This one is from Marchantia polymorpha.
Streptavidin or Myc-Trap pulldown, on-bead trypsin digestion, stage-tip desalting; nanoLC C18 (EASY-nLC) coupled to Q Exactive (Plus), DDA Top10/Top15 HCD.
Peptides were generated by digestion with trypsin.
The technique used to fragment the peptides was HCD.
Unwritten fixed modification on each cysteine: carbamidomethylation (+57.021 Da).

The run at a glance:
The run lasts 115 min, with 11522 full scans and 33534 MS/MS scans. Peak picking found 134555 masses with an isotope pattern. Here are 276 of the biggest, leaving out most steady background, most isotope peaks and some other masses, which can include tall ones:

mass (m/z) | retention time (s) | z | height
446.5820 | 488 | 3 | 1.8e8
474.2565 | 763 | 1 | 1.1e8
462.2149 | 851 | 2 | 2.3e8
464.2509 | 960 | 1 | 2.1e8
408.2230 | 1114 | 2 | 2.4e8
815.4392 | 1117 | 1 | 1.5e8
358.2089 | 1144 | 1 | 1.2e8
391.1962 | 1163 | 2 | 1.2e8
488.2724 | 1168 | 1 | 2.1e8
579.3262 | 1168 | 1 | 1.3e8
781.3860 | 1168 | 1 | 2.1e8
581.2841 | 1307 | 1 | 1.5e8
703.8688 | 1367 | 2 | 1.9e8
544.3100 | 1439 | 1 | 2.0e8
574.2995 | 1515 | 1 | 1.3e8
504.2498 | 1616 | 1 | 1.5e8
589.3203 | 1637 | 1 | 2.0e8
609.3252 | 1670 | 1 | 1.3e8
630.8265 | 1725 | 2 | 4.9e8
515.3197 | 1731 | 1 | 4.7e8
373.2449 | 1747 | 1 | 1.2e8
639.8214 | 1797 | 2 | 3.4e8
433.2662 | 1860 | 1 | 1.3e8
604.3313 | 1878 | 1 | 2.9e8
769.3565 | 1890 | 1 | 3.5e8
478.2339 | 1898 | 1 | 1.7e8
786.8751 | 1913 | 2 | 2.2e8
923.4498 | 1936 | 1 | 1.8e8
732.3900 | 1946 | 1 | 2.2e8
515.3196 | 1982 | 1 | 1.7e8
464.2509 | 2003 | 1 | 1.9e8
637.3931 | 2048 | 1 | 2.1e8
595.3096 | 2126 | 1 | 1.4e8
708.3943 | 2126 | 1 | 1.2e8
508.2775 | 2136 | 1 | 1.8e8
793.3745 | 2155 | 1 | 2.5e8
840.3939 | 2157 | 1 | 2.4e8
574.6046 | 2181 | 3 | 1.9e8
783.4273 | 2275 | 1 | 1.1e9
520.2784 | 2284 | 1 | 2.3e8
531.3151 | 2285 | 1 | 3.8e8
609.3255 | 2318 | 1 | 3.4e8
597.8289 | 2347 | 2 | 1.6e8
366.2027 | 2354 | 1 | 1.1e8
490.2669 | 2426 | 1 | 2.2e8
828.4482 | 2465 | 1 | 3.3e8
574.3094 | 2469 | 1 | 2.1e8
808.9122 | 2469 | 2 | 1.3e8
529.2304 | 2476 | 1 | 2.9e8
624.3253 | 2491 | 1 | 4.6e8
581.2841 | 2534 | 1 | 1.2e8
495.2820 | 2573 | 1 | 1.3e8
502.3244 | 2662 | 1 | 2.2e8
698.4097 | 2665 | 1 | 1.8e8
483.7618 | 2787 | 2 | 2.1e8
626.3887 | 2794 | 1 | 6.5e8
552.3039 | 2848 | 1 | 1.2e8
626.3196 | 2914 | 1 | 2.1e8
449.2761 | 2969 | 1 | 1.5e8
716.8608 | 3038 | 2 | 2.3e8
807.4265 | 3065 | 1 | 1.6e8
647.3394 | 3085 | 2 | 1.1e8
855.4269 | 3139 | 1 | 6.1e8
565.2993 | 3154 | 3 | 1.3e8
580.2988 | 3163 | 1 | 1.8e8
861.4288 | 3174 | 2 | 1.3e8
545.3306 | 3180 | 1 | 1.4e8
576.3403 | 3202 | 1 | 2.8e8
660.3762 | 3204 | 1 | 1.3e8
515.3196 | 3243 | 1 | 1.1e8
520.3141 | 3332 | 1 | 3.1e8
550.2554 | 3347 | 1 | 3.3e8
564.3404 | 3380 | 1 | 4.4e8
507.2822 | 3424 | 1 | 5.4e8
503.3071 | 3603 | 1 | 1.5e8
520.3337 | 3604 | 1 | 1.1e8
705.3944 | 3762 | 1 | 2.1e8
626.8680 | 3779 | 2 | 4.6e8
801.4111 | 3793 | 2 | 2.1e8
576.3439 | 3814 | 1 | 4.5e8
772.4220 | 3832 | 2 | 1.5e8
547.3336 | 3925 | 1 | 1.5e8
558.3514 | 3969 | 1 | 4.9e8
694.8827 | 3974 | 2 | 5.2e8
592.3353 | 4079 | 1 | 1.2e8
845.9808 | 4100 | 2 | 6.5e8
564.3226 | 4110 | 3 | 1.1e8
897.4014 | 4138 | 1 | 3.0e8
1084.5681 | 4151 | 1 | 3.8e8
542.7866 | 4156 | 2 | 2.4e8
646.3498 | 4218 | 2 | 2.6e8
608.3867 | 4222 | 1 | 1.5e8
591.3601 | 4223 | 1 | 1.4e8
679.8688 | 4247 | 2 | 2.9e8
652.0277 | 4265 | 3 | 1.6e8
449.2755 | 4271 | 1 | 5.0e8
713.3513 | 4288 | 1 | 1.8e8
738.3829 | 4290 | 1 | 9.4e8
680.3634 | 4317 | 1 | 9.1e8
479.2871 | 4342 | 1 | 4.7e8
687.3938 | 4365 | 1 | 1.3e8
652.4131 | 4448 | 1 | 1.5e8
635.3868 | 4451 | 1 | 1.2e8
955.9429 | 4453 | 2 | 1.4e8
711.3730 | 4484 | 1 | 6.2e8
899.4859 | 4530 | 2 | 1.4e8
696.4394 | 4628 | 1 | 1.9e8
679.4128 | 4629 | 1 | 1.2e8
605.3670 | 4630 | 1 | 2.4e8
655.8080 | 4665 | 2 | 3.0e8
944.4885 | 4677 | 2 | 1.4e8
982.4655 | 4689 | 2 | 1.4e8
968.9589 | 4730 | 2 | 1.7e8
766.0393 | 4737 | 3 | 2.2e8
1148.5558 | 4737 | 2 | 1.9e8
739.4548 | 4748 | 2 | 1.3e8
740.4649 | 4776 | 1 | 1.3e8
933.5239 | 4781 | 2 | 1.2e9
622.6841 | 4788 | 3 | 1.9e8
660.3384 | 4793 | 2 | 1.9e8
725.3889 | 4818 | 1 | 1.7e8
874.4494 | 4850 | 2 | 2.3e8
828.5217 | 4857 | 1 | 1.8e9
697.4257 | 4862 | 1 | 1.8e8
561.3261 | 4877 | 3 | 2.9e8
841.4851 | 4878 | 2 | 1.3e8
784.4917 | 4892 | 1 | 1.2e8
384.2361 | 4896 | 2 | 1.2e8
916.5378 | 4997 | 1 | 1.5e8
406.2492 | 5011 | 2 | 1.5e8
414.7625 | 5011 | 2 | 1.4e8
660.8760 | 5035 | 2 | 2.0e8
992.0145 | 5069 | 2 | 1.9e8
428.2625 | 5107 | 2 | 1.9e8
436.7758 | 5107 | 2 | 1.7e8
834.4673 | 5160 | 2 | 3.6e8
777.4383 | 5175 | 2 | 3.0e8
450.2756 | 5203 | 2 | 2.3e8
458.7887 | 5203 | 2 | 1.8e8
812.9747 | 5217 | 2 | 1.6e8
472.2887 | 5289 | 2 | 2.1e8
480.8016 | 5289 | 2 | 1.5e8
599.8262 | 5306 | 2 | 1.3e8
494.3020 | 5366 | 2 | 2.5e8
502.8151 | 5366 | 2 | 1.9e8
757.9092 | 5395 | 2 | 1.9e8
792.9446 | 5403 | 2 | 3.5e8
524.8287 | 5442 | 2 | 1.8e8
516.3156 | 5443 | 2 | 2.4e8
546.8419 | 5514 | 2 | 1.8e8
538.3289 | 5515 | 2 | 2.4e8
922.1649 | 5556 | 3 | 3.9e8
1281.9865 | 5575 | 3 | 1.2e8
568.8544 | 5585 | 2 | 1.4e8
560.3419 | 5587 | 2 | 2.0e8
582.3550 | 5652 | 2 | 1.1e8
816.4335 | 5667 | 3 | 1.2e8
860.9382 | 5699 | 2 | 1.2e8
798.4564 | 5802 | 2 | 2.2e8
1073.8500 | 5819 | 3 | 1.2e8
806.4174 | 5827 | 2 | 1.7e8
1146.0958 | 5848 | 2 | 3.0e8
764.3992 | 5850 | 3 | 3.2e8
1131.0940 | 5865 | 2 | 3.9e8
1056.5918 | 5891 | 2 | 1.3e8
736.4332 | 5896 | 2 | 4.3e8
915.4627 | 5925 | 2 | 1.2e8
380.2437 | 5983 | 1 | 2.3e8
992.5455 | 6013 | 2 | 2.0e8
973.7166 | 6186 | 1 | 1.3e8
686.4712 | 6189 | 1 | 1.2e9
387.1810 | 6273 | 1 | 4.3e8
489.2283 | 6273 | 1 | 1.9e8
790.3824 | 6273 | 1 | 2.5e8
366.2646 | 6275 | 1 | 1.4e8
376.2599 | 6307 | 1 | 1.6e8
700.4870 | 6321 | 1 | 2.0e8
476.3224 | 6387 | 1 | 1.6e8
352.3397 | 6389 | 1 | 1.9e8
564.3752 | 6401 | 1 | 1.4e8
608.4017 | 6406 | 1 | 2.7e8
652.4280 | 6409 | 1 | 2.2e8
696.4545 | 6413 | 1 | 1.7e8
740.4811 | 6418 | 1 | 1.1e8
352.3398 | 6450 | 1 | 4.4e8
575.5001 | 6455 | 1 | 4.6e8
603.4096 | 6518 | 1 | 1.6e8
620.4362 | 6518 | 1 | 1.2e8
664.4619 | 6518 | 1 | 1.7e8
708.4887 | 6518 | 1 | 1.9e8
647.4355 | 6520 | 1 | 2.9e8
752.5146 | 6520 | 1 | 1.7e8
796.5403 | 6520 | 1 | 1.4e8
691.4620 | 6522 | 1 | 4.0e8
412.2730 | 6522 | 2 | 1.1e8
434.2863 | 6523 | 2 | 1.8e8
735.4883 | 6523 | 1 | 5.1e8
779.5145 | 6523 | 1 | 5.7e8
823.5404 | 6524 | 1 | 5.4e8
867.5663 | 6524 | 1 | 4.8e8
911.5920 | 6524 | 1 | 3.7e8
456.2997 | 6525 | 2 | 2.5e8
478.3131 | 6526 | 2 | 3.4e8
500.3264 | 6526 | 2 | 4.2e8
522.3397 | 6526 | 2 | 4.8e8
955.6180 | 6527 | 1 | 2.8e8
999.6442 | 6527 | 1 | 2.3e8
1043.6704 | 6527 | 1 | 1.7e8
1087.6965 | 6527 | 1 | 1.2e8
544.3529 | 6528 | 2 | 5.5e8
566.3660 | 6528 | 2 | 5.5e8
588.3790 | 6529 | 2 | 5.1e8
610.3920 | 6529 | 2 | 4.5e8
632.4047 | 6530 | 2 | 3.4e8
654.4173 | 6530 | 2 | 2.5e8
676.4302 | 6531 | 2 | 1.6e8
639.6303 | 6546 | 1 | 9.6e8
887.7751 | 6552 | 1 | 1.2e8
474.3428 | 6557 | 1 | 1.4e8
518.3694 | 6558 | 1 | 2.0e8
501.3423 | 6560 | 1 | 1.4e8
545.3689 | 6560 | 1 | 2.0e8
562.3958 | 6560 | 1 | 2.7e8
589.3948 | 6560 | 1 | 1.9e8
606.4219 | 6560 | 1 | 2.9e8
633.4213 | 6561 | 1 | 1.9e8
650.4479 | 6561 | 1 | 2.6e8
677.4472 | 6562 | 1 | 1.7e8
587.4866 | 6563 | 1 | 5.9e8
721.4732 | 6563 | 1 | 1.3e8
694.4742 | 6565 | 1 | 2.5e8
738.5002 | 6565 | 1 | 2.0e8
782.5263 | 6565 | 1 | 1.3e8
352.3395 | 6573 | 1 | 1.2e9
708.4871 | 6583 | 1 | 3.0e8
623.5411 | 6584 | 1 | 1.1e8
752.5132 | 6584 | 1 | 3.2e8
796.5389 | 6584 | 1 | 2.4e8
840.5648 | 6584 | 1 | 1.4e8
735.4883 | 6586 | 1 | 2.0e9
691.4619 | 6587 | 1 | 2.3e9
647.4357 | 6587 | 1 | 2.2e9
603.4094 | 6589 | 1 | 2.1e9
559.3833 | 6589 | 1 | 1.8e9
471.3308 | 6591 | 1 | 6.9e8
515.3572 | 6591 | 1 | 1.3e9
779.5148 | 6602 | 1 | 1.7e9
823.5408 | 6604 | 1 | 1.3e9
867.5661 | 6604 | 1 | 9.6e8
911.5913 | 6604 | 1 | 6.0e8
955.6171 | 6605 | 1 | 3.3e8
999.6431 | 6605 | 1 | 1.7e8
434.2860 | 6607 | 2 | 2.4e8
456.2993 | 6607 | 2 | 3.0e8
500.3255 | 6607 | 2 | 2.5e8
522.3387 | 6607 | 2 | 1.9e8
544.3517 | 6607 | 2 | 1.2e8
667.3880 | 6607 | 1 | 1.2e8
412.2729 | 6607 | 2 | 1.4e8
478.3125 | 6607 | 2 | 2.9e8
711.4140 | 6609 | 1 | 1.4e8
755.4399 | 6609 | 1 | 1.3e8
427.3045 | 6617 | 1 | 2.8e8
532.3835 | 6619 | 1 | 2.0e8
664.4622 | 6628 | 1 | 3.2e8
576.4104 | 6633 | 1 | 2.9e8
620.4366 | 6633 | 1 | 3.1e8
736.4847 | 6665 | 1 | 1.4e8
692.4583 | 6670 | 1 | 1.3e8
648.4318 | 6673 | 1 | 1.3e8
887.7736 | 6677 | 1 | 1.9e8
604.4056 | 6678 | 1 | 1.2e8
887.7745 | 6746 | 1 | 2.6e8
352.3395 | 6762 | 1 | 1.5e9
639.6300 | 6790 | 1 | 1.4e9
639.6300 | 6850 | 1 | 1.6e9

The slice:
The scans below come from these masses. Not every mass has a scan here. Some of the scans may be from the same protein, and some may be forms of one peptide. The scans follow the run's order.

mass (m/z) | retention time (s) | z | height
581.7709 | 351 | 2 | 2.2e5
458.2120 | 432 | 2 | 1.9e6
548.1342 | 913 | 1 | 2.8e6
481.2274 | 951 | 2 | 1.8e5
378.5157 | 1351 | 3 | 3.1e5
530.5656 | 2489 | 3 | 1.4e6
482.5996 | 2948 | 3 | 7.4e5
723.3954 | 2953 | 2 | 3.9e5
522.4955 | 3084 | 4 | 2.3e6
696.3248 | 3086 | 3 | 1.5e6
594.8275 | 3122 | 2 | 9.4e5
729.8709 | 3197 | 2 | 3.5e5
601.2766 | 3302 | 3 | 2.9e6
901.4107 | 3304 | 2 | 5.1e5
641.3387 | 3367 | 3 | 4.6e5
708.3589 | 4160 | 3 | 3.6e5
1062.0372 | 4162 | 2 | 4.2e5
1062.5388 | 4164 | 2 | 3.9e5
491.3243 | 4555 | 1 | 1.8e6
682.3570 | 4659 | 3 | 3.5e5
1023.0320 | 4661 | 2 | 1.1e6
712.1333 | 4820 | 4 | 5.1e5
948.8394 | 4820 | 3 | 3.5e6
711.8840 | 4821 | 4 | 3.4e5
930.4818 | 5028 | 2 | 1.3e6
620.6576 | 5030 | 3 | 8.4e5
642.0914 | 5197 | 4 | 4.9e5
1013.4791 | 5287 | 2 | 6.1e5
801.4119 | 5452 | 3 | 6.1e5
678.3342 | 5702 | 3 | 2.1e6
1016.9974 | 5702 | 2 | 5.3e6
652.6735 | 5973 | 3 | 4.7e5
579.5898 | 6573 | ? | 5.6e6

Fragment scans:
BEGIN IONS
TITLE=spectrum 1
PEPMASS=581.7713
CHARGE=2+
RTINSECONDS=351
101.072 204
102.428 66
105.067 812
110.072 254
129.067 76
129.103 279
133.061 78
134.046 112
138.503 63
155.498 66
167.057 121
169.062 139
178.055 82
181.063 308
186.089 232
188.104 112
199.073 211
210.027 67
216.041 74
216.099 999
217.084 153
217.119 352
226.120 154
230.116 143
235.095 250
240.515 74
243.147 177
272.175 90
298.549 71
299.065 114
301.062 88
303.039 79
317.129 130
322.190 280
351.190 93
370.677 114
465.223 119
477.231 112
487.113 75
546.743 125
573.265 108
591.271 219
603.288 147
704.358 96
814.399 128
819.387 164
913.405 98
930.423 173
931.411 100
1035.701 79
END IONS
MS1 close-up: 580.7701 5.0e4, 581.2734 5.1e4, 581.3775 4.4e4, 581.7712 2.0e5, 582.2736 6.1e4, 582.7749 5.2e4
Fragment assignments: {"y1 +D": 134.046, "y2 +T": 235.095, "y4 +KN": 477.231, "y5 +N": 591.271, "y6 +I": 704.358, "y7 +D": 819.387, "b2 +SQ": 216.099, "b7": 814.399, "y2-H2O": 217.084, "y8-NH3": 930.423, "y8-H2O^2": 465.223, "b2-NH3": 199.073, "a2": 188.104, "prec-NH3^2": 573.265, "imm(Q)": 101.072}
Peptide candidates: {"SQQDINKNTD": "99%"}

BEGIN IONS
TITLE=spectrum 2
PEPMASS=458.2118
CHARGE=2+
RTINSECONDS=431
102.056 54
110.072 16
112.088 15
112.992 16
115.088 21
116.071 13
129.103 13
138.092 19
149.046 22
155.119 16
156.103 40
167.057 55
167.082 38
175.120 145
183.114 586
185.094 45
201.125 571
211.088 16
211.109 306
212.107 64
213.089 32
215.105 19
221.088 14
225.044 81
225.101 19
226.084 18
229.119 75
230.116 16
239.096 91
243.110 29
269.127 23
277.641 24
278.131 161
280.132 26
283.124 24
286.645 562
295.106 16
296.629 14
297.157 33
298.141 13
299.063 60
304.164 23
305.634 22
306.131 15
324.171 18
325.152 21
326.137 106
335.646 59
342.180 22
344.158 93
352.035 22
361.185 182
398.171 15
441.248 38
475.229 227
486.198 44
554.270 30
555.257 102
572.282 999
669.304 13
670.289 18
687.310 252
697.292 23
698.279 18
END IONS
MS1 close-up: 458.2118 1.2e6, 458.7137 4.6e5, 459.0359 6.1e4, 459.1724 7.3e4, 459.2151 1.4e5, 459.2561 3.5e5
Fragment assignments: {"y1 +R": 175.120, "y2 +E": 304.164, "y3 +G": 361.185, "y4 +N": 475.229, "y5 +P": 572.282, "y5^2": 286.645, "y6 +D": 687.310, "y6^2": 344.158, "b2 +EV": 229.119, "y5-H2O": 554.270, "y5-NH3": 555.257, "y5-H2O^2": 277.641, "y5-NH3^2": 278.131, "y6-H2O": 669.304, "y6-NH3": 670.289, "y6-NH3^2": 335.646, "b2-H2O": 211.109, "b3-H2O": 326.137, "a1": 102.056, "a2": 201.125, "internal DP-CO": 185.094, "internal DP": 213.089, "internal VD": 215.105, "internal PNG": 269.127, "internal PNGE": 398.171, "imm(R-NH3)": 112.088}
Peptide candidates: {"EVDPNGER": "99%"}

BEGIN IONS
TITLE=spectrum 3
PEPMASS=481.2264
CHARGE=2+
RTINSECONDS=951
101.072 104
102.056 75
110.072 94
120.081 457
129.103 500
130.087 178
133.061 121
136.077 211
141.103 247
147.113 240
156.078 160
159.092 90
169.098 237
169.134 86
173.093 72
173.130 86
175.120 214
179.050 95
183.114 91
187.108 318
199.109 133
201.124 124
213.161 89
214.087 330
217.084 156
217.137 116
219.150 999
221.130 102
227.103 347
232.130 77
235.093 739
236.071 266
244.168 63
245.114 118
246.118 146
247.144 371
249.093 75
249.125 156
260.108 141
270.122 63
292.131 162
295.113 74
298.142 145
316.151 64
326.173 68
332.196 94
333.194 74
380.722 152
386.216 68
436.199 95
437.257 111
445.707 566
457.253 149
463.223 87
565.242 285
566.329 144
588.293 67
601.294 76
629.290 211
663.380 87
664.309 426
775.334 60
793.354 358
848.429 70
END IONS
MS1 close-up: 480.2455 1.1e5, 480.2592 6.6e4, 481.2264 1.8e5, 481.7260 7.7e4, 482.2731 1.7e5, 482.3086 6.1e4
Fragment assignments: {"y1 +R": 175.120, "y3 +TC": 436.199, "y4 +E": 565.242, "y5 +V": 664.309, "y6 +E": 793.354, "y7^2 +P": 445.707, "b2 +AP": 169.098, "b3 +E": 298.142, "a2": 141.103, "internal PEV": 326.173, "imm(E)": 102.056}
Peptide candidates: {"APEVETCR": "99%"}

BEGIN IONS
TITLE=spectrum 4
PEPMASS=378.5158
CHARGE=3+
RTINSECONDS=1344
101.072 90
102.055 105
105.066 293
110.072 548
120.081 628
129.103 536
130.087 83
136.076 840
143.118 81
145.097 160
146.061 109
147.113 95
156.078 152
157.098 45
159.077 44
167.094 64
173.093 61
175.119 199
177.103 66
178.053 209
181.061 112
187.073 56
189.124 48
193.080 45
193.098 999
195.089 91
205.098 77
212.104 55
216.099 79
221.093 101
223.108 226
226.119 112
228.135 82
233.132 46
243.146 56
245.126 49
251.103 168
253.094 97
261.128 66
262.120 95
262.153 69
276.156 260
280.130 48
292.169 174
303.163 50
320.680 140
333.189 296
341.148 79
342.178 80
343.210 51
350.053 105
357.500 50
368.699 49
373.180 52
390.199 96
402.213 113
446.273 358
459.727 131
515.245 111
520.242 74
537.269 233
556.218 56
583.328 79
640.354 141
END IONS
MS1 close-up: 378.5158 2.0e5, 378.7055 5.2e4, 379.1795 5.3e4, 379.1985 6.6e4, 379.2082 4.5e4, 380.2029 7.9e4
Fragment assignments: {"y1 +R": 175.119, "y2 +S": 262.153, "y3 +A": 333.189, "y4 +L": 446.273, "y5 +H": 583.328, "y5^2": 292.169, "y6 +G": 640.354, "y6^2": 320.680, "y7^2 +Y": 402.213, "y8^2 +D": 459.727, "b2 +SQ": 216.099, "y2-NH3": 245.126, "y9-NH3^2": 515.245, "imm(Q)": 101.072, "imm(H)": 110.072, "imm(Y)": 136.076}
Peptide candidates: {"SQDYGHLASR": "99%"}

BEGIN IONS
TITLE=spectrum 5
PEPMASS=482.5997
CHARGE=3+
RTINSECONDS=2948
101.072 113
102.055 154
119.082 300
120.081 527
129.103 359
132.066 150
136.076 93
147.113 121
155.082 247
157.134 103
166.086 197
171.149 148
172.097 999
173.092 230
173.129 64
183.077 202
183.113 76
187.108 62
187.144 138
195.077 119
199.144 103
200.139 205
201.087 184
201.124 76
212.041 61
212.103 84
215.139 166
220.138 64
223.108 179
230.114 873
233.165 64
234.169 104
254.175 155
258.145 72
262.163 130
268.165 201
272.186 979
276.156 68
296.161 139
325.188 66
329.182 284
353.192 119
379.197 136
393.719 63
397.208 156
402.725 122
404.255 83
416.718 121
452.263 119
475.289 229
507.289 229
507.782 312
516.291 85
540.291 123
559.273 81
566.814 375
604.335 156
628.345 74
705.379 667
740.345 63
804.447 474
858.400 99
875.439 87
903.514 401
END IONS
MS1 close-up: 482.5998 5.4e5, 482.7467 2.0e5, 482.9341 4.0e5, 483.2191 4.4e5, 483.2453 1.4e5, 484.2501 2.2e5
Fragment assignments: {"y1 +K": 147.113, "y2 +E": 276.156, "y3 +K": 404.255, "y4 +A": 475.289, "y5 +E": 604.335, "y6 +T": 705.379, "y6^2": 353.192, "y7 +V": 804.447, "y7^2": 402.725, "y8 +V": 903.514, "y8^2": 452.263, "y9^2 +Q": 516.291, "y10^2 +T": 566.814, "b2 +EA": 201.087, "y1-H2O": 129.103, "y2-H2O": 258.145, "y7-H2O^2": 393.719, "y9-H2O^2": 507.289, "y9-NH3^2": 507.782, "b2-H2O": 183.077, "b3-H2O": 296.161, "b4-H2O": 397.208, "a1": 102.055, "a2": 173.092, "internal TQV": 329.182, "imm(Q)": 101.072}
Peptide candidates: {"EAITQVVTEAKEK": "99%"}

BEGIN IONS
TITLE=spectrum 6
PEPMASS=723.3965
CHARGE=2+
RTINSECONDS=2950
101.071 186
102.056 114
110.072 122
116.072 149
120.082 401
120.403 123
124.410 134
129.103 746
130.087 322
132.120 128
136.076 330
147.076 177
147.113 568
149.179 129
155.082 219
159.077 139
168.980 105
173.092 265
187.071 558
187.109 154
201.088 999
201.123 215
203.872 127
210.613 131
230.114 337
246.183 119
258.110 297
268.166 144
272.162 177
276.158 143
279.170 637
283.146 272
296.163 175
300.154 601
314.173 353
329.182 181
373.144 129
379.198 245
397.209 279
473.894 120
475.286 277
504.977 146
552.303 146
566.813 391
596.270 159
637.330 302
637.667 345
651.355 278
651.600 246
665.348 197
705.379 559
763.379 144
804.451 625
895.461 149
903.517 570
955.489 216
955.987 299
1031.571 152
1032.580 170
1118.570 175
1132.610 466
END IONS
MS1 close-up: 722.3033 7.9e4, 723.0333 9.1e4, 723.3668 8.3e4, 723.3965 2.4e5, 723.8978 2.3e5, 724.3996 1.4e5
The same neutral mass as scan 5, in a different charge state and at about the same time. The peaks in common include scan 5's b2, y1, y2, y4, y6, y7, y8 and y10^2.
Fragment assignments: {"y1 +K": 147.113, "y2 +E": 276.158, "y4 +AK": 475.286, "y6 +TE": 705.379, "y7 +V": 804.451, "y8 +V": 903.517, "y9 +Q": 1031.571, "y10 +T": 1132.610, "y10^2": 566.813, "b2 +EA": 201.088, "b3 +I": 314.173, "y1-H2O": 129.103, "y1-NH3": 130.087, "b3-H2O": 296.163, "b4-H2O": 397.209, "a1": 102.056, "a2": 173.092, "internal TQV": 329.182, "imm(Q)": 101.071, "y9 iso1": 1032.580}
Peptide candidates: {"EAITQVVTEAKEK": "99%"}

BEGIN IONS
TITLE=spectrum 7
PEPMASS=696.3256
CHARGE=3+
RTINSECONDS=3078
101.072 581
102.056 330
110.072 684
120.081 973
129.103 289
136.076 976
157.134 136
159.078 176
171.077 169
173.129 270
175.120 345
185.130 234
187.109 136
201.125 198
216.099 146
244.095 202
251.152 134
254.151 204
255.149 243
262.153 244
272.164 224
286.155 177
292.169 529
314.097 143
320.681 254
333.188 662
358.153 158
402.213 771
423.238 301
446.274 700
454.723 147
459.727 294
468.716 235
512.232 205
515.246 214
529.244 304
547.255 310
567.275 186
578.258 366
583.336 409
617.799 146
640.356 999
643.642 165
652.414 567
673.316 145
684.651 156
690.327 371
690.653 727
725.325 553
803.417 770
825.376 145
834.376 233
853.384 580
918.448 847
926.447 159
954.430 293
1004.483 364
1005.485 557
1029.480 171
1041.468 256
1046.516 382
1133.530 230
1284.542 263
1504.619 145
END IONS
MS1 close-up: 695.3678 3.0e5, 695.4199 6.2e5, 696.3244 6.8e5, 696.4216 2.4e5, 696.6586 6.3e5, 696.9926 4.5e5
Compared with scan 4, the neutral mass is about 953.43 Da heavier. The peaks in common include that scan's y3, y4, y5, y5^2, y6, y6^2, y7^2 and y8^2.
Fragment assignments: {"y1 +R": 175.120, "y2 +S": 262.153, "y3 +A": 333.188, "y4 +L": 446.274, "y5 +H": 583.336, "y5^2": 292.169, "y6 +G": 640.356, "y6^2": 320.681, "y7 +Y": 803.417, "y7^2": 402.213, "y8 +D": 918.448, "y8^2": 459.727, "y9 +Q": 1046.516, "y10 +S": 1133.530, "y10^2": 567.275, "y11^2 +T": 617.799, "b2 +ER": 286.155, "b4 +EY": 578.258, "b5 +F": 725.325, "b6 +Q": 853.384, "b7 +T": 954.430, "b8 +S": 1041.468, "b10 +QD": 1284.542, "b12 +YG": 1504.619, "y9-NH3": 1029.480, "y9-NH3^2": 515.246, "y12-NH3^2": 673.316, "b7-H2O^2": 468.716, "b8-H2O^2": 512.232, "a1": 102.056, "prec-H2O^3": 690.327, "prec-NH3^3": 690.653, "internal LA-CO": 157.134, "internal AS": 159.078, "internal LA": 185.130, "internal SQ": 216.099, "internal QD": 244.095, "internal HL": 251.152, "internal YGH": 358.153, "imm(Q)": 101.072, "imm(H)": 110.072, "imm(F)": 120.081, "imm(Y)": 136.076}
Peptide candidates: {"EREYFQTSQDYGHLASR": "99%"}

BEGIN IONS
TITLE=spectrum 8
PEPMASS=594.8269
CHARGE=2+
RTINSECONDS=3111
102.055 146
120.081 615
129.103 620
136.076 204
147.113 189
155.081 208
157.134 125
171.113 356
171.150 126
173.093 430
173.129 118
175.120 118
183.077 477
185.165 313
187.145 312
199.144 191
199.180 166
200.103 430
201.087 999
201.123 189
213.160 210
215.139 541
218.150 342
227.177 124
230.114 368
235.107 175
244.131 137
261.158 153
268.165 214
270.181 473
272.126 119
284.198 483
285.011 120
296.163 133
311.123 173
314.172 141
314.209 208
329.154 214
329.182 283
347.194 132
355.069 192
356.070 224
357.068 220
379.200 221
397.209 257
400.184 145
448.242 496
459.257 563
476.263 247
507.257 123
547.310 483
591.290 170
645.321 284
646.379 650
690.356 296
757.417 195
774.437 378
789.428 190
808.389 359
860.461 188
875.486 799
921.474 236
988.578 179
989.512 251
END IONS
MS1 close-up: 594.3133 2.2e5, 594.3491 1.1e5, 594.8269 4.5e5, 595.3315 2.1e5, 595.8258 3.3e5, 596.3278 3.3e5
Against scan 5, this peptide measures about 257.14 Da lighter. The peaks in common include that scan's b2 and y1. Shifted by that mass: that scan's y4 to 218.150 (y2 here), y5 to 347.194 (y3 here), y6 to 448.242 (y4 here), y7 to 547.310 (y5 here), y8 to 646.379 (y6 here).
Fragment assignments: {"y1 +K": 147.113, "y2 +A": 218.150, "y3 +E": 347.194, "y4 +T": 448.242, "y5 +V": 547.310, "y6 +V": 646.379, "y7 +Q": 774.437, "y8 +T": 875.486, "y9 +I": 988.578, "b2 +EA": 201.087, "b3 +I": 314.172, "y1-H2O": 129.103, "y2-NH3": 201.123, "y3-H2O": 329.182, "y7-NH3": 757.417, "b2-H2O": 183.077, "b3-H2O": 296.163, "b4-H2O": 397.209, "a1": 102.055, "a2": 173.093}
Peptide candidates: {"EAITQVVTEAK": "99%"}
Apparently also in the isolation window: GVILYGEPGTGK, charge 2, m/z 595.82; its peaks: b3 270.181, y5 459.257, y7 645.321, y8 808.389, y9 921.474

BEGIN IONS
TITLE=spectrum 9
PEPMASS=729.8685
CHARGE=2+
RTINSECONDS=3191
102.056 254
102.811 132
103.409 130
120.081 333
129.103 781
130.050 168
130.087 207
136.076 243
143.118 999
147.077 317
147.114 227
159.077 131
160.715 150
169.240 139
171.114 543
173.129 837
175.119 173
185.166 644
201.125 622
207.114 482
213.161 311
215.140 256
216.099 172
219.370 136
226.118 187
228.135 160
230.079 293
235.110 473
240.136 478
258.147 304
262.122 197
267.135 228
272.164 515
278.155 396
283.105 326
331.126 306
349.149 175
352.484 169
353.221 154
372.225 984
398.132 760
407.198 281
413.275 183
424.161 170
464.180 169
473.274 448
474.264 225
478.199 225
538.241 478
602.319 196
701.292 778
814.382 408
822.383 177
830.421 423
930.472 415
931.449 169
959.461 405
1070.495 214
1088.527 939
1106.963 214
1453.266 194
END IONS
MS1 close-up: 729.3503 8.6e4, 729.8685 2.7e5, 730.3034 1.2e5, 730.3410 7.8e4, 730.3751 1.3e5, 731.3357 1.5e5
Fragment assignments: {"y1 +K": 147.114, "y3 +PQ": 372.225, "y4 +T": 473.274, "y5 +E": 602.319, "y7 +EV": 830.421, "y9 +EE": 1088.527, "b2 +AV": 171.114, "b3 +S": 258.147, "y1-H2O": 129.103, "y1-NH3": 130.087, "y9-H2O": 1070.495, "b3-H2O": 240.136, "b4-H2O": 353.221, "a2": 143.118, "imm(E)": 102.056}
Peptide candidates: {"AVSIEEEVETPQK": "99%"}

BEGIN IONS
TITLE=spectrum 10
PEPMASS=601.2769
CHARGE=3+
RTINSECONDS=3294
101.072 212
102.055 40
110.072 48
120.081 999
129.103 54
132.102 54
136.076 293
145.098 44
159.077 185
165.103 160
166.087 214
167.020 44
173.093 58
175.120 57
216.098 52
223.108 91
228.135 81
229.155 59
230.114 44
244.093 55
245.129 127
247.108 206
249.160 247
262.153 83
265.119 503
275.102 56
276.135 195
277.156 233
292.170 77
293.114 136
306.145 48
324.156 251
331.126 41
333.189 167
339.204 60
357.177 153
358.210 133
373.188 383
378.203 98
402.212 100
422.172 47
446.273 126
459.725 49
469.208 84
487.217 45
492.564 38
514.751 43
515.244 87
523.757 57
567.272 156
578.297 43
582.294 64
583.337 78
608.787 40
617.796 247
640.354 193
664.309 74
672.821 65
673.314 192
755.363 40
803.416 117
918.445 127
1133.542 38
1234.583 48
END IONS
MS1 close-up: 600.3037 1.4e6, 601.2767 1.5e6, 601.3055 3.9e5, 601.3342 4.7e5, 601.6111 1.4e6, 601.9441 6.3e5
Compared with scan 7, this peptide measures about 285.15 Da lighter. Recurring here: that scan's y6, y7, y7^2, y8, y8^2, y10, y10^2 and y11^2. Moved by the same mass: scan 7's b4 to 293.114 (b2 here).
Fragment assignments: {"y1 +R": 175.120, "y2 +S": 262.153, "y3 +A": 333.189, "y4 +L": 446.273, "y5 +H": 583.337, "y5^2": 292.170, "y6 +G": 640.354, "y7 +Y": 803.416, "y7^2": 402.212, "y8 +D": 918.445, "y8^2": 459.725, "y9^2 +Q": 523.757, "y10 +S": 1133.542, "y10^2": 567.272, "y11 +T": 1234.583, "y11^2": 617.796, "y13^2 +FQ": 755.363, "b2 +EY": 293.114, "y9-H2O^2": 514.751, "y9-NH3^2": 515.244, "y11-H2O^2": 608.787, "y12-H2O^2": 672.821, "y12-NH3^2": 673.314, "b2-H2O": 275.102, "b3-H2O": 422.172, "a1": 102.055, "a2": 265.119, "internal AS": 159.077, "internal SQ": 216.098, "internal QT": 230.114, "internal QD": 244.093, "internal FQ": 276.135, "internal SQD": 331.126, "imm(Q)": 101.072, "imm(H)": 110.072, "imm(F)": 120.081, "imm(Y)": 136.076}
Peptide candidates: {"EYFQTSQDYGHLASR": "99%"}

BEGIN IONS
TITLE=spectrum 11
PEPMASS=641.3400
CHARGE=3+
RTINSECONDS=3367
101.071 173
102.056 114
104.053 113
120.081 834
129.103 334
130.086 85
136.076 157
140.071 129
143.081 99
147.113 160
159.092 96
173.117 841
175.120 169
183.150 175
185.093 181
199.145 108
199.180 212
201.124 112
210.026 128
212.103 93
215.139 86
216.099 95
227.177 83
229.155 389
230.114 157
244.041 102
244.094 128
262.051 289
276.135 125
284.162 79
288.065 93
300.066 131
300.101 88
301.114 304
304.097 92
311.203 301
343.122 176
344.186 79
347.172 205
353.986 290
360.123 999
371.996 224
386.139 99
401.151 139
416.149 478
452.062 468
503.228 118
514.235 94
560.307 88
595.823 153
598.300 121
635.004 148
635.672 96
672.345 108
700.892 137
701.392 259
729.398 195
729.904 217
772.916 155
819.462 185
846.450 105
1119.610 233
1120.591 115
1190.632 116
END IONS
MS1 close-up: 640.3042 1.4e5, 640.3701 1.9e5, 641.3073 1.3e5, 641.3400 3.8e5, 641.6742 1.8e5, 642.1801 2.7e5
Fragment assignments: {"y1 +K": 147.113, "y7": 819.462, "y11": 1119.610, "y11^2": 560.307, "y12 +A": 1190.632, "y12^2": 595.823, "y14^2 +PL": 700.892, "y15^2 +G": 729.398, "y16^2 +S": 772.916, "y17^2 +F": 846.450, "b2 +QT": 230.114, "y1-H2O": 129.103, "y1-NH3": 130.086, "b2-H2O": 212.103, "b5-H2O": 503.228, "a1": 101.071, "prec-H2O^3": 635.004, "imm(E)": 102.056, "imm(F)": 120.081, "y14^2 iso1": 701.392, "y15^2 iso1": 729.904}
Peptide candidates: {"QTFSGPLAGGSVSNKELTK isolated at M+1": "90%"}

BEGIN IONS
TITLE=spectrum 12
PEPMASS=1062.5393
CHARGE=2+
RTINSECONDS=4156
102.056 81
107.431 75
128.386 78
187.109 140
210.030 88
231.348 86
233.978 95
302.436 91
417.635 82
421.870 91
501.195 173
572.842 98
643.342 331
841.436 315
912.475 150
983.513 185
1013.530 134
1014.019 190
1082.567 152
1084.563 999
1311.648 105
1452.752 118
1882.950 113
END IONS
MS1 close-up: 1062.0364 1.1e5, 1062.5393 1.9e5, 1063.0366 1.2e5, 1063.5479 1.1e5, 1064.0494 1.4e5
Fragment assignments: {"y6": 643.342, "y8 +PT": 841.436, "y9 +A": 912.475, "y10 +A": 983.513, "y11 +V": 1082.567, "y15": 1452.752, "b5": 501.195, "y2-NH3": 187.109, "imm(E)": 102.056}
Peptide candidates: {"AEDNAVAAAEVVAAPTPVENGK isolated at M+1": "90%"}

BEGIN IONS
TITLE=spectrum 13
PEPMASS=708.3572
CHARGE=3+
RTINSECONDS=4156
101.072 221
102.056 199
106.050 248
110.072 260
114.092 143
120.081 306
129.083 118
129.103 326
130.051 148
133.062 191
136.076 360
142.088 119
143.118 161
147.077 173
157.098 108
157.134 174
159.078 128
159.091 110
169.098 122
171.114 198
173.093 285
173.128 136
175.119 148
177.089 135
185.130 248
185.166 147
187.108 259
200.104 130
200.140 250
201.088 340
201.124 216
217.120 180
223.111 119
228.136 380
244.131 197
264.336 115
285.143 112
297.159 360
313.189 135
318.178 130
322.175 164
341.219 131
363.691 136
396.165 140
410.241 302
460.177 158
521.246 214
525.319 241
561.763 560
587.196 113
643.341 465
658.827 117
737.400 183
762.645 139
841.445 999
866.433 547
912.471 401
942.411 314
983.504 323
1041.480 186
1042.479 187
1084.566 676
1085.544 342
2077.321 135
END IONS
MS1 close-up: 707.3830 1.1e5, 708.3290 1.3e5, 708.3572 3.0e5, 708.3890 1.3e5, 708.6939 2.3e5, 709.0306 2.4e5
Fragment assignments: {"y3 +NGK": 318.178, "y6 +PVE": 643.341, "y6^2": 322.175, "y8 +PT": 841.445, "y9 +A": 912.471, "y10 +A": 983.504, "b2 +AE": 201.088, "b10": 942.411, "b11 +V": 1041.480, "y1-H2O": 129.103, "y2-NH3": 187.108, "y7-H2O^2": 363.691, "a2": 173.093, "internal AVAA": 313.189, "internal VVAA": 341.219, "imm(E)": 102.056, "b11 iso1": 1042.479}
Peptide candidates: {"AEDNAVAAAEVVAAPTPVENGK": "90%"}

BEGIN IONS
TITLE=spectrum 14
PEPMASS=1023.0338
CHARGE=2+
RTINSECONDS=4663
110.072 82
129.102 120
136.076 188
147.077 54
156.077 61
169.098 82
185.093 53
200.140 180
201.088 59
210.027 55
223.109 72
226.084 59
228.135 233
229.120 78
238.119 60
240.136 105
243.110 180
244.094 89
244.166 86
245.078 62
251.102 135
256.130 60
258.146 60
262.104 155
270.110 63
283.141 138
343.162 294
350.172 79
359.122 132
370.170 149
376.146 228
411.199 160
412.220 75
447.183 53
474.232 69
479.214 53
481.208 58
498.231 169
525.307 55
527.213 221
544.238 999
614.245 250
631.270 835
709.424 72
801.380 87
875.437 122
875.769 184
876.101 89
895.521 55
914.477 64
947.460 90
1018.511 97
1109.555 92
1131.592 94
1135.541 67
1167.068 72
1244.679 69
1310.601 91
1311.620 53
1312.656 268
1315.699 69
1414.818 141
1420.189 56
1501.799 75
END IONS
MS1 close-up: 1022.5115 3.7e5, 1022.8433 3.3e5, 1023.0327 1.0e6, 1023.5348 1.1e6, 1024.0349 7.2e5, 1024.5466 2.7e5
Fragment assignments: {"y2 +QD": 262.104, "y3 +N": 376.146, "y4 +A": 447.183, "y5 +P": 544.238, "y6 +S": 631.270, "y8 +AV": 801.380, "b2 +SY": 251.102, "b3 +V": 350.172, "b4 +E": 479.214, "b9": 1018.511, "b10 +I": 1131.592, "b11 +L": 1244.679, "b13 +AV": 1414.818, "y2-H2O": 244.094, "y2-NH3": 245.078, "y3-NH3": 359.122, "y5-NH3": 527.213, "y6-NH3": 614.245, "a2": 223.109, "internal PA": 169.098, "internal SP": 185.093, "internal VE": 229.120, "internal SPA-H2O": 238.119, "internal EK-H2O": 240.136, "internal NQ": 243.110, "internal SPA": 256.130, "internal EK": 258.146, "internal PAN": 283.141, "internal SPAN": 370.170, "internal PANQ": 411.199, "internal PNSI": 412.220, "internal PNSII": 525.307, "imm(Y)": 136.076}
Peptide candidates: {"SYVEKPNSIILAVSPANQD": "99%"}

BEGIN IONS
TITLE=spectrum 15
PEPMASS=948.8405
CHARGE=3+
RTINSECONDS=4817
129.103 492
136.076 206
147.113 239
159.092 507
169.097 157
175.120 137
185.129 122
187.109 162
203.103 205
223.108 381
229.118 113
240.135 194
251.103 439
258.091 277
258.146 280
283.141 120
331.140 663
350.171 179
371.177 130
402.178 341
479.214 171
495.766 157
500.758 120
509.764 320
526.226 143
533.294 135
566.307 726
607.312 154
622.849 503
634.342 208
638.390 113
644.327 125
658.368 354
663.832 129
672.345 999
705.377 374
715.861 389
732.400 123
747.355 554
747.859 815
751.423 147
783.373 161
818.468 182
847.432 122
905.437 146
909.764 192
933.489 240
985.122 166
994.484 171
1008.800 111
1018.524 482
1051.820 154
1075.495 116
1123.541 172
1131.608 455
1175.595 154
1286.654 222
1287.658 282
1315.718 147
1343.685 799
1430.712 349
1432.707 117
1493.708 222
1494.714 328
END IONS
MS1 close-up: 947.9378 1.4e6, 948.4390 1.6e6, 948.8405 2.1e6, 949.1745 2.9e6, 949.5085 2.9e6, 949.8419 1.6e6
Relative to scan 14, this peptide measures about 799.45 Da heavier. The peaks in common include that scan's b2, b3, b4, b9 and b10. Moved by the same mass: that scan's y3 to 1175.595 (y11 here), y5 to 1343.685 (y13 here), y6 to 1430.712 (y14 here).
Fragment assignments: {"y1 +K": 147.113, "y5": 533.294, "y6 +T": 634.342, "y7 +A": 705.377, "y8 +I": 818.468, "y9 +D": 933.489, "y11 +NQ": 1175.595, "y13 +PA": 1343.685, "y13^2": 672.345, "y14 +S": 1430.712, "y14^2": 715.861, "b2 +SY": 251.103, "b3 +V": 350.171, "b4 +E": 479.214, "b5 +K": 607.312, "b8 +PNS": 905.437, "b9 +I": 1018.524, "b9^2": 509.764, "b10 +I": 1131.608, "b10^2": 566.307, "b11^2 +L": 622.849, "b12 +A": 1315.718, "b12^2": 658.368, "b14^2 +VS": 751.423, "y1-H2O": 129.103, "y5-H2O^2": 258.146, "y13-NH3^2": 663.832, "b9-H2O^2": 500.758, "a2": 223.108, "internal PA": 169.097, "internal LA": 185.129, "internal VS": 187.109, "internal VE": 229.118, "internal PAN": 283.141, "internal PANQD": 526.226, "internal PNSIIL": 638.390, "imm(Y)": 136.076}
Peptide candidates: {"SYVEKPNSIILAVSPANQDIATSDAIK": "99%"}
Apparently also in the isolation window: SGWAPCIEFDTQGAVTR, charge 2, m/z 947.94; its peaks: y1 175.120, b3 331.140, b4 402.178, y7 732.400, y8 847.432, y10 1123.541, y13 1493.708

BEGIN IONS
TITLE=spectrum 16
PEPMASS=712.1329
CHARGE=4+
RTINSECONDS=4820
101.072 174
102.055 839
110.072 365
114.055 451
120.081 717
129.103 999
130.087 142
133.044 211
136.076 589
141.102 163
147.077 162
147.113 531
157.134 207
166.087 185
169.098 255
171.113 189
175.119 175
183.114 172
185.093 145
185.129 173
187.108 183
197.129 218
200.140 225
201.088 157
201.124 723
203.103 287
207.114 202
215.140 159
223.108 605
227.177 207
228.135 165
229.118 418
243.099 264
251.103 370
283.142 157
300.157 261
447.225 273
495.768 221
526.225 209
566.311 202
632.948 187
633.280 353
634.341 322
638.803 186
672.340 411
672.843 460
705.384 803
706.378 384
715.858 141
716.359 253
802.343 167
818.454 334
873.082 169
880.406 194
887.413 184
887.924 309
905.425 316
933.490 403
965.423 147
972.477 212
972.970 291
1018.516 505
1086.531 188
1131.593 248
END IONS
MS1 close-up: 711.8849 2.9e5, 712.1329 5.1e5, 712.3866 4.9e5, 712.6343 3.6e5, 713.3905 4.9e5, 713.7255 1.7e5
Fragment assignments: {"y1 +K": 147.113, "y6": 634.341, "y7 +A": 705.384, "y8 +I": 818.454, "y9 +D": 933.490, "y13^2": 672.340, "y14^2 +S": 715.858, "b2 +SY": 251.103, "b8": 905.425, "b9 +I": 1018.516, "b10 +I": 1131.593, "b10^2": 566.311, "y1-H2O": 129.103, "y1-NH3": 130.087, "b8-H2O": 887.413, "a2": 223.108, "internal PAN": 283.142, "internal DIA": 300.157, "internal PANQD": 526.225, "imm(Q)": 101.072, "imm(E)": 102.055, "imm(Y)": 136.076, "y13^2 iso1": 672.843, "y14^2 iso1": 716.359}
Peptide candidates: {"SYVEKPNSIILAVSPANQDIATSDAIK isolated at M+1": "90%"}

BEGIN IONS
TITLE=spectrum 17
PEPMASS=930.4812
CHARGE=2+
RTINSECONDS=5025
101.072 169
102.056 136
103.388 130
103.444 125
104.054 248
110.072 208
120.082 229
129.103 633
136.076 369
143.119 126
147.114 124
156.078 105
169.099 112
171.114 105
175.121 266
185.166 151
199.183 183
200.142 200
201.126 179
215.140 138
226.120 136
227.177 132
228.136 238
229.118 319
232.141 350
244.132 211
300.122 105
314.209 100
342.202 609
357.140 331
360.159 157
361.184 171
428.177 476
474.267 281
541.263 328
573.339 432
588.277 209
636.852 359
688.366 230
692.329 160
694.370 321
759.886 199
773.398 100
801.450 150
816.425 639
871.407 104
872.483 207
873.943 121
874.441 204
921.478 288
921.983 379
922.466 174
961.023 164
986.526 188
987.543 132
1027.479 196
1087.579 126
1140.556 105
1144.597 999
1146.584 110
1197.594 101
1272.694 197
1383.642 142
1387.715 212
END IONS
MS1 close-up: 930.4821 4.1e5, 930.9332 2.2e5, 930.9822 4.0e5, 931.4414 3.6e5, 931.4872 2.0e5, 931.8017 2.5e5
Fragment assignments: {"y1 +R": 175.121, "y2 +G": 232.141, "y3 +E": 361.184, "y4 +L": 474.267, "y5 +V": 573.339, "y6 +D": 688.366, "y7 +L": 801.450, "y8 +A": 872.483, "y9 +N": 986.526, "y10 +T": 1087.579, "y11 +G": 1144.597, "y12 +K": 1272.694, "y12^2": 636.852, "y13 +D": 1387.715, "y13^2": 694.370, "y14^2 +M": 759.886, "y15^2 +L": 816.425, "y16^2 +D": 873.943, "b2 +LD": 229.118, "b3 +L": 342.202, "b5 +MD": 588.277, "b7 +KG": 773.398, "b8 +T": 874.441, "a2": 201.126, "a3": 314.209, "prec-H2O^2": 921.478, "prec-NH3^2": 921.983, "internal DK": 244.132, "internal DLM": 360.159, "imm(E)": 102.056, "imm(M)": 104.054}
Peptide candidates: {"LDLMDKGTNALDVLEGR": "99%"}

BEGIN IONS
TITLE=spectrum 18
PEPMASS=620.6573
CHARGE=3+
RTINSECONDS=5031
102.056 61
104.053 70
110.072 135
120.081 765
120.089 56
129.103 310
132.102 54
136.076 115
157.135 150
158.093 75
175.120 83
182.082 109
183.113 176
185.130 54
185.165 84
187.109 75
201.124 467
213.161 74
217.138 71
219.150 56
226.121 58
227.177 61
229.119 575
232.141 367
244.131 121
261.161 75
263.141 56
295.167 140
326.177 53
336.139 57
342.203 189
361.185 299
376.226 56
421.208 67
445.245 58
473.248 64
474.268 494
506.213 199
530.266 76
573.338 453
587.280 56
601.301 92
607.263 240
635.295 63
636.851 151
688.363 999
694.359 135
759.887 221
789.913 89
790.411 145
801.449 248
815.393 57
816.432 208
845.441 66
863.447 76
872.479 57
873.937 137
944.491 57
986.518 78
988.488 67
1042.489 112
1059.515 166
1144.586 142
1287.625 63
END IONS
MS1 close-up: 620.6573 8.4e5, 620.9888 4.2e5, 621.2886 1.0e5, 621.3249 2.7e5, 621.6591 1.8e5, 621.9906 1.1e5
The same neutral mass as scan 17, at another charge and at about the same time. The peaks in common include scan 17's y8, y9, y11, y12^2, y13^2, y14^2, y15^2 and y16^2.
Fragment assignments: {"y1 +R": 175.120, "y2 +G": 232.141, "y3 +E": 361.185, "y4 +L": 474.268, "y5 +V": 573.338, "y6 +D": 688.363, "y7 +L": 801.449, "y8 +A": 872.479, "y9 +N": 986.518, "y11 +GT": 1144.586, "y12^2 +K": 636.851, "y13^2 +D": 694.359, "y14^2 +M": 759.887, "y15^2 +L": 816.432, "y16^2 +D": 873.937, "b2 +LD": 229.119, "b3 +L": 342.203, "b4 +M": 473.248, "b9": 988.488, "b10 +A": 1059.515, "b10^2": 530.266, "b12 +LD": 1287.625, "y1-NH3": 158.093, "b10-NH3": 1042.489, "a2": 201.124, "internal AL-CO": 157.135, "internal AL": 185.130, "internal VL-CO": 185.165, "internal VL": 213.161, "internal DK": 244.131, "imm(E)": 102.056, "imm(M)": 104.053}
Peptide candidates: {"LDLMDKGTNALDVLEGR": "99%"}

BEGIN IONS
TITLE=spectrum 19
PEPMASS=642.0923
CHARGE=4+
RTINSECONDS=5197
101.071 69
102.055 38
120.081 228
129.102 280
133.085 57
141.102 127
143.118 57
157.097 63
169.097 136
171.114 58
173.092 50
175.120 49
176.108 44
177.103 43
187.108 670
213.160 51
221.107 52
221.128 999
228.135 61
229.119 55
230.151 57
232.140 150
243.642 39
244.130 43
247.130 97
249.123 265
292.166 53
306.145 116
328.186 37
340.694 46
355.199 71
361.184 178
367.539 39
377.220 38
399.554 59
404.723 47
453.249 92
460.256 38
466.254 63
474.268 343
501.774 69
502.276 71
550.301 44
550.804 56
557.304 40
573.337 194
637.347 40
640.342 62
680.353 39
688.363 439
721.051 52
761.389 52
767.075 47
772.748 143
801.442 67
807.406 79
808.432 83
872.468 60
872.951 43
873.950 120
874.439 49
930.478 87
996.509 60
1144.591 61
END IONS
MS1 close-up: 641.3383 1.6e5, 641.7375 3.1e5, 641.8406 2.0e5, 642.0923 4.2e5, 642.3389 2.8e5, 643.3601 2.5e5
Fragment assignments: {"y1 +R": 175.120, "y2 +G": 232.140, "y3 +E": 361.184, "y4 +L": 474.268, "y5 +V": 573.337, "y6 +D": 688.363, "y7 +L": 801.442, "y11": 1144.591, "y16^2": 873.950, "y17^2 +L": 930.478, "y22^3": 772.748, "b2 +TF": 249.123, "b3 +G": 306.145, "b19^2": 996.509, "y15-H2O^2": 807.406, "a2": 221.128, "prec-H2O^4": 637.347, "internal GV-CO": 129.102, "internal VA-CO": 143.118, "internal GV": 157.097, "internal VA": 171.114, "internal AT": 173.092, "internal VL": 213.160, "internal GVA": 228.135, "internal LD": 229.119, "internal TK": 230.151, "internal DK": 244.130, "internal LDV": 328.186, "imm(E)": 102.055, "imm(F)": 120.081}
Peptide candidates: {"TFGVATKLDLMDKGTNALDVLEGR isolated at M+1": "99%"}

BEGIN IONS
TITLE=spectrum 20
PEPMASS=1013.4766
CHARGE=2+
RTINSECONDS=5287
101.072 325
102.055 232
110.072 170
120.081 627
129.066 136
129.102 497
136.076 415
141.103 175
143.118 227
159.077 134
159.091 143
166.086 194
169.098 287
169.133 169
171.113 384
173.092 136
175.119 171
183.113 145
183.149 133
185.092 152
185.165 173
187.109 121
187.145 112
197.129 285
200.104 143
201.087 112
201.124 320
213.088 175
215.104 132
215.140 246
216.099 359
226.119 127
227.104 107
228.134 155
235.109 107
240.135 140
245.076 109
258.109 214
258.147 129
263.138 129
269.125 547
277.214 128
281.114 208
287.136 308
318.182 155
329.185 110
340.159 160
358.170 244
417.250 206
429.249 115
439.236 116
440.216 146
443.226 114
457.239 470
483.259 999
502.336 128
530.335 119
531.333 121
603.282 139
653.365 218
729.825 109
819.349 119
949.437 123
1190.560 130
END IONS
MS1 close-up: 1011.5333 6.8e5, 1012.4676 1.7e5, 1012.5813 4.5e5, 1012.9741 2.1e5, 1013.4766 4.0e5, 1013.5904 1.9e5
Fragment assignments: {"y1 +F": 166.086, "y2 +D": 281.114, "b2 +AV": 171.113, "b3 +S": 258.147, "b5 +QA": 457.239, "b7 +PV": 653.365, "b3-H2O": 240.135, "b5-H2O": 439.236, "b5-NH3": 440.216, "a2": 143.118, "a5": 429.249, "internal SQA-H2O": 269.125, "internal SQA": 287.136, "imm(Q)": 101.072, "imm(E)": 102.055, "imm(F)": 120.081}
Peptide candidates: {"AVSQAPVSFTGDDLQEVDF isolated at M+1": "80%", "none of these": "20%"}

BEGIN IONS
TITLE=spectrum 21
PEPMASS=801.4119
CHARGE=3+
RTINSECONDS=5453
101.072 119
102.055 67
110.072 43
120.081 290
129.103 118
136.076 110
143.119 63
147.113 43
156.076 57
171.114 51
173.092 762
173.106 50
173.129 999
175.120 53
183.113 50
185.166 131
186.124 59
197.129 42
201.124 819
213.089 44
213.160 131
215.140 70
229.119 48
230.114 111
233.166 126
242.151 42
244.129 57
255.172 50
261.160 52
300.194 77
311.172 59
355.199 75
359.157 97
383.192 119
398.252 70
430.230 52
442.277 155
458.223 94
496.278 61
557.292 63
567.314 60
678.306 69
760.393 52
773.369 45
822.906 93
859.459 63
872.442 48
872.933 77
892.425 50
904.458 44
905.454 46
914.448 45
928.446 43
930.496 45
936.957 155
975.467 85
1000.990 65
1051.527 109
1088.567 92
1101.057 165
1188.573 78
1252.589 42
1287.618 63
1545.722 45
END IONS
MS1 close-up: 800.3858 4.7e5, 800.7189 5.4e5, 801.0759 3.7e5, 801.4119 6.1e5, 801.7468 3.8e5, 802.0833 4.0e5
Fragment assignments: {"y1 +K": 147.113, "y7": 760.393, "y8 +V": 859.459, "y8^2": 430.230, "y9 +A": 930.496, "y11 +EE": 1188.573, "y14 +EEV": 1545.722, "y14^2": 773.369, "y15^2 +V": 822.906, "y16^2 +V": 872.442, "y17^2 +E": 936.957, "y18^2 +Q": 1000.990, "y19^2 +T": 1051.527, "y20^2 +V": 1101.057, "b2 +TV": 201.124, "b3 +V": 300.194, "y1-H2O": 129.103, "y17-NH3^2": 928.446, "b2-H2O": 183.113, "a2": 173.129, "internal AV-CO": 143.119, "internal AV": 171.114, "internal GK": 186.124, "internal EV": 229.119, "internal TQ": 230.114, "internal TQE": 359.157, "internal VTQE": 458.223, "imm(Q)": 101.072, "imm(E)": 102.055}
Peptide candidates: {"TVVTQEVVEEVEEAVQENGGKK isolated at M+1": "99%"}

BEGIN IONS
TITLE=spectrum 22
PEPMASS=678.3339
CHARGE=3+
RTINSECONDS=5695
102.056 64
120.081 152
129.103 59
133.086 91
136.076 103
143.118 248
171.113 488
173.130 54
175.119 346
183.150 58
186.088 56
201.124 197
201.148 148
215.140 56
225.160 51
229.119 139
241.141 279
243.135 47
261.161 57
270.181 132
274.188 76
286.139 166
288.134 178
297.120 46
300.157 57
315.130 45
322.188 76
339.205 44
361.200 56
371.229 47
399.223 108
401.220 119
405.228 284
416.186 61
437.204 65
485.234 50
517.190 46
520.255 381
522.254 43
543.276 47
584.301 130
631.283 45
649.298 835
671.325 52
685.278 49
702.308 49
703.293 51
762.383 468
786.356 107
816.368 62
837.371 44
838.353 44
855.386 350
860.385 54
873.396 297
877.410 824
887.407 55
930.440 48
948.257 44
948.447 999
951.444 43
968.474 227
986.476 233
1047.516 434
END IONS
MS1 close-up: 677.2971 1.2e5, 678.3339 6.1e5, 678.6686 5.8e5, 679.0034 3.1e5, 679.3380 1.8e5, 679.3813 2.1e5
Fragment assignments: {"y1 +R": 175.119, "y2 +V": 274.188, "y3 +M": 405.228, "y4 +D": 520.255, "y5 +E": 649.298, "y6 +I": 762.383, "y7 +D": 877.410, "y8 +A": 948.447, "y9 +V": 1047.516, "b2 +VA": 171.113, "b3 +V": 270.181, "b4 +E": 399.223, "b6 +GQ": 584.301, "b8 +SD": 786.356, "b9 +S": 873.396, "b10 +I": 986.476, "y5-H2O": 631.283, "y7-NH3": 860.385, "y8-H2O": 930.440, "b9-H2O": 855.386, "b10-H2O": 968.474, "a2": 143.118, "a4": 371.229, "internal SI-CO": 173.130, "internal GQ": 186.088, "internal SI": 201.124, "internal IE-CO": 215.140, "internal VE": 229.119, "internal IE": 243.135, "internal VEG": 286.139, "internal EGQ-H2O": 297.120, "internal AVE": 300.157, "internal EGQ": 315.130, "imm(E)": 102.056}
Peptide candidates: {"VAVEGQSDSIVADIEDMVR": "99%"}

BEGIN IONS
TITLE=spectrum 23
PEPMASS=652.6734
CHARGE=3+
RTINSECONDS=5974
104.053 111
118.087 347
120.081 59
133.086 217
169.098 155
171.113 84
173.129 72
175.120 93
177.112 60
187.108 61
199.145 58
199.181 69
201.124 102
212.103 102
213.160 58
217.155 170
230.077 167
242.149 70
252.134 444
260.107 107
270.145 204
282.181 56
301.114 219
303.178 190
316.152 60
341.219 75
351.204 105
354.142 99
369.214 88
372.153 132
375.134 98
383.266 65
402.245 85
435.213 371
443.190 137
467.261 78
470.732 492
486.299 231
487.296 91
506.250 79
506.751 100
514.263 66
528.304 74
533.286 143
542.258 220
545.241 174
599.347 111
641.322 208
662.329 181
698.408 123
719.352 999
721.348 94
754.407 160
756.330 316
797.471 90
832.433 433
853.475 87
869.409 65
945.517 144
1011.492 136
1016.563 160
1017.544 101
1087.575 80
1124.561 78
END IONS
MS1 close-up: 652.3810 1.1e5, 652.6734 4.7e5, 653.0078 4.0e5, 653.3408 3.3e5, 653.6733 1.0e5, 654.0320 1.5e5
Fragment assignments: {"y1 +R": 175.120, "y3 +GA": 303.178, "y4 +V": 402.245, "y5 +M": 533.286, "y6 +E": 662.329, "y7 +G": 719.352, "y8 +I": 832.433, "y9 +L": 945.517, "y10 +A": 1016.563, "y11 +A": 1087.575, "b2 +MQ": 260.107, "b3 +D": 375.134, "b5 +VA": 545.241, "b7 +PN": 756.330, "b8 +L": 869.409, "b10 +AA": 1011.492, "b11 +L": 1124.561, "internal PNLAA": 467.261, "imm(M)": 104.053}
Peptide candidates: {"MQDVAPNLAALIGEMVGAR": "99%"}

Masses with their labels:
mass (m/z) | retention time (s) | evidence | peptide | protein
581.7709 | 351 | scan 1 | SQQDINKNTD | Dynamin-related protein 1E (A0AAF6B8B5)
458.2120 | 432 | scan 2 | EVDPNGER | Dynamin-related protein 1E (A0AAF6B8B5)
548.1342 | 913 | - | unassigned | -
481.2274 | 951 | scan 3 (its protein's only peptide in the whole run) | APEVETCR | Protein transport protein sec16 (A0A176W5R0) (rests on one peptide)
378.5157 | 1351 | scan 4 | SQDYGHLASR | Dynamin-related protein 1E (A0AAF6B8B5)
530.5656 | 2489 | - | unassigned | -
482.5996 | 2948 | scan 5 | EAITQVVTEAKEK | Ribosomal protein (A0A176W390)
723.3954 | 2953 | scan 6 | EAITQVVTEAKEK | Ribosomal protein (A0A176W390)
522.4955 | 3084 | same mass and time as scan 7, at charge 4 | EREYFQTSQDYGHLASR | Dynamin-related protein 1E (A0AAF6B8B5)
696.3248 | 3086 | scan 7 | EREYFQTSQDYGHLASR | Dynamin-related protein 1E (A0AAF6B8B5)
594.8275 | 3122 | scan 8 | EAITQVVTEAK | Ribosomal protein (A0A176W390)
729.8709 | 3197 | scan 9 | AVSIEEEVETPQK | Nucleolar protein 56 (A0A176VUP9)
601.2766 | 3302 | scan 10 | EYFQTSQDYGHLASR | Dynamin-related protein 1E (A0AAF6B8B5)
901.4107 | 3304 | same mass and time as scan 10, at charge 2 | EYFQTSQDYGHLASR | Dynamin-related protein 1E (A0AAF6B8B5)
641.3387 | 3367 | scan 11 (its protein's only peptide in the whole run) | QTFSGPLAGGSVSNKELTK isolated at M+1 | Protein transport protein sec16 (A0A176W5R0) (rests on one peptide)
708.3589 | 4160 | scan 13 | AEDNAVAAAEVVAAPTPVENGK | Nucleolar protein 56 (A0A176VUP9)
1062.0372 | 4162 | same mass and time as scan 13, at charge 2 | AEDNAVAAAEVVAAPTPVENGK | Nucleolar protein 56 (A0A176VUP9)
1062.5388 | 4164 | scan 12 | AEDNAVAAAEVVAAPTPVENGK isolated at M+1 | Nucleolar protein 56 (A0A176VUP9)
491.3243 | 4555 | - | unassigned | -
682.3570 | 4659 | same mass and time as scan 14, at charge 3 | SYVEKPNSIILAVSPANQD | Dynamin-related protein 1E (A0AAF6B8B5)
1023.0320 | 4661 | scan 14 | SYVEKPNSIILAVSPANQD | Dynamin-related protein 1E (A0AAF6B8B5)
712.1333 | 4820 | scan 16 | SYVEKPNSIILAVSPANQDIATSDAIK isolated at M+1 | Dynamin-related protein 1E (A0AAF6B8B5)
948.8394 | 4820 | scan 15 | SYVEKPNSIILAVSPANQDIATSDAIK | Dynamin-related protein 1E (A0AAF6B8B5)
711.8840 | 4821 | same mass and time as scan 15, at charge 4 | SYVEKPNSIILAVSPANQDIATSDAIK | Dynamin-related protein 1E (A0AAF6B8B5)
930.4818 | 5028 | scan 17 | LDLMDKGTNALDVLEGR | Dynamin-related protein 1E (A0AAF6B8B5)
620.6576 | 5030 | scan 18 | LDLMDKGTNALDVLEGR | Dynamin-related protein 1E (A0AAF6B8B5)
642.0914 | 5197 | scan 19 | TFGVATKLDLMDKGTNALDVLEGR isolated at M+1 | Dynamin-related protein 1E (A0AAF6B8B5)
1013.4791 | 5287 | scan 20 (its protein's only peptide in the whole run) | AVSQAPVSFTGDDLQEVDF isolated at M+1 (uncertain) | Protein transport protein sec16 (A0A176W5R0), if the peptide is right (rests on one peptide)
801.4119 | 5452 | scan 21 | TVVTQEVVEEVEEAVQENGGKK isolated at M+1 | Nucleolar protein 56 (A0A176VUP9)
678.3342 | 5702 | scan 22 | VAVEGQSDSIVADIEDMVR | Dynamin-related protein 1E (A0AAF6B8B5)
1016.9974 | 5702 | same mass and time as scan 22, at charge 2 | VAVEGQSDSIVADIEDMVR | Dynamin-related protein 1E (A0AAF6B8B5)
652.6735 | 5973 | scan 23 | MQDVAPNLAALIGEMVGAR | Nucleolar protein 56 (A0A176VUP9)
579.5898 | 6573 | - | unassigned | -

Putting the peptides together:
- Scans 1, 2, 4, 7, 10, 14, 15, 16, 17, 18, 19 and 22: 10 peptides of Dynamin-related protein 1E (Mp_4g10080, A0AAF6B8B5). These scans cover residues 148-193, 197-228, 243-252 and 260-276 of its 646 residues.
- Scans 3 and 11: 2 peptides of Protein transport protein sec16 (AXG93_2490s1400, A0A176W5R0). These scans cover residues 864-882 and 1222-1229 of its 1733 residues. Scan 20 may belong here too.
- Scans 5, 6 and 8: 2 peptides of Ribosomal protein (AXG93_1440s1070, A0A176W390). These scans cover residues 120-132 of its 325 residues.
- Scans 9, 12, 13, 21 and 23: 4 peptides of Nucleolar protein 56 (AXG93_2415s1090, A0A176VUP9). These scans cover residues 336-354, 534-555, 561-582 and 595-607 of its 618 residues.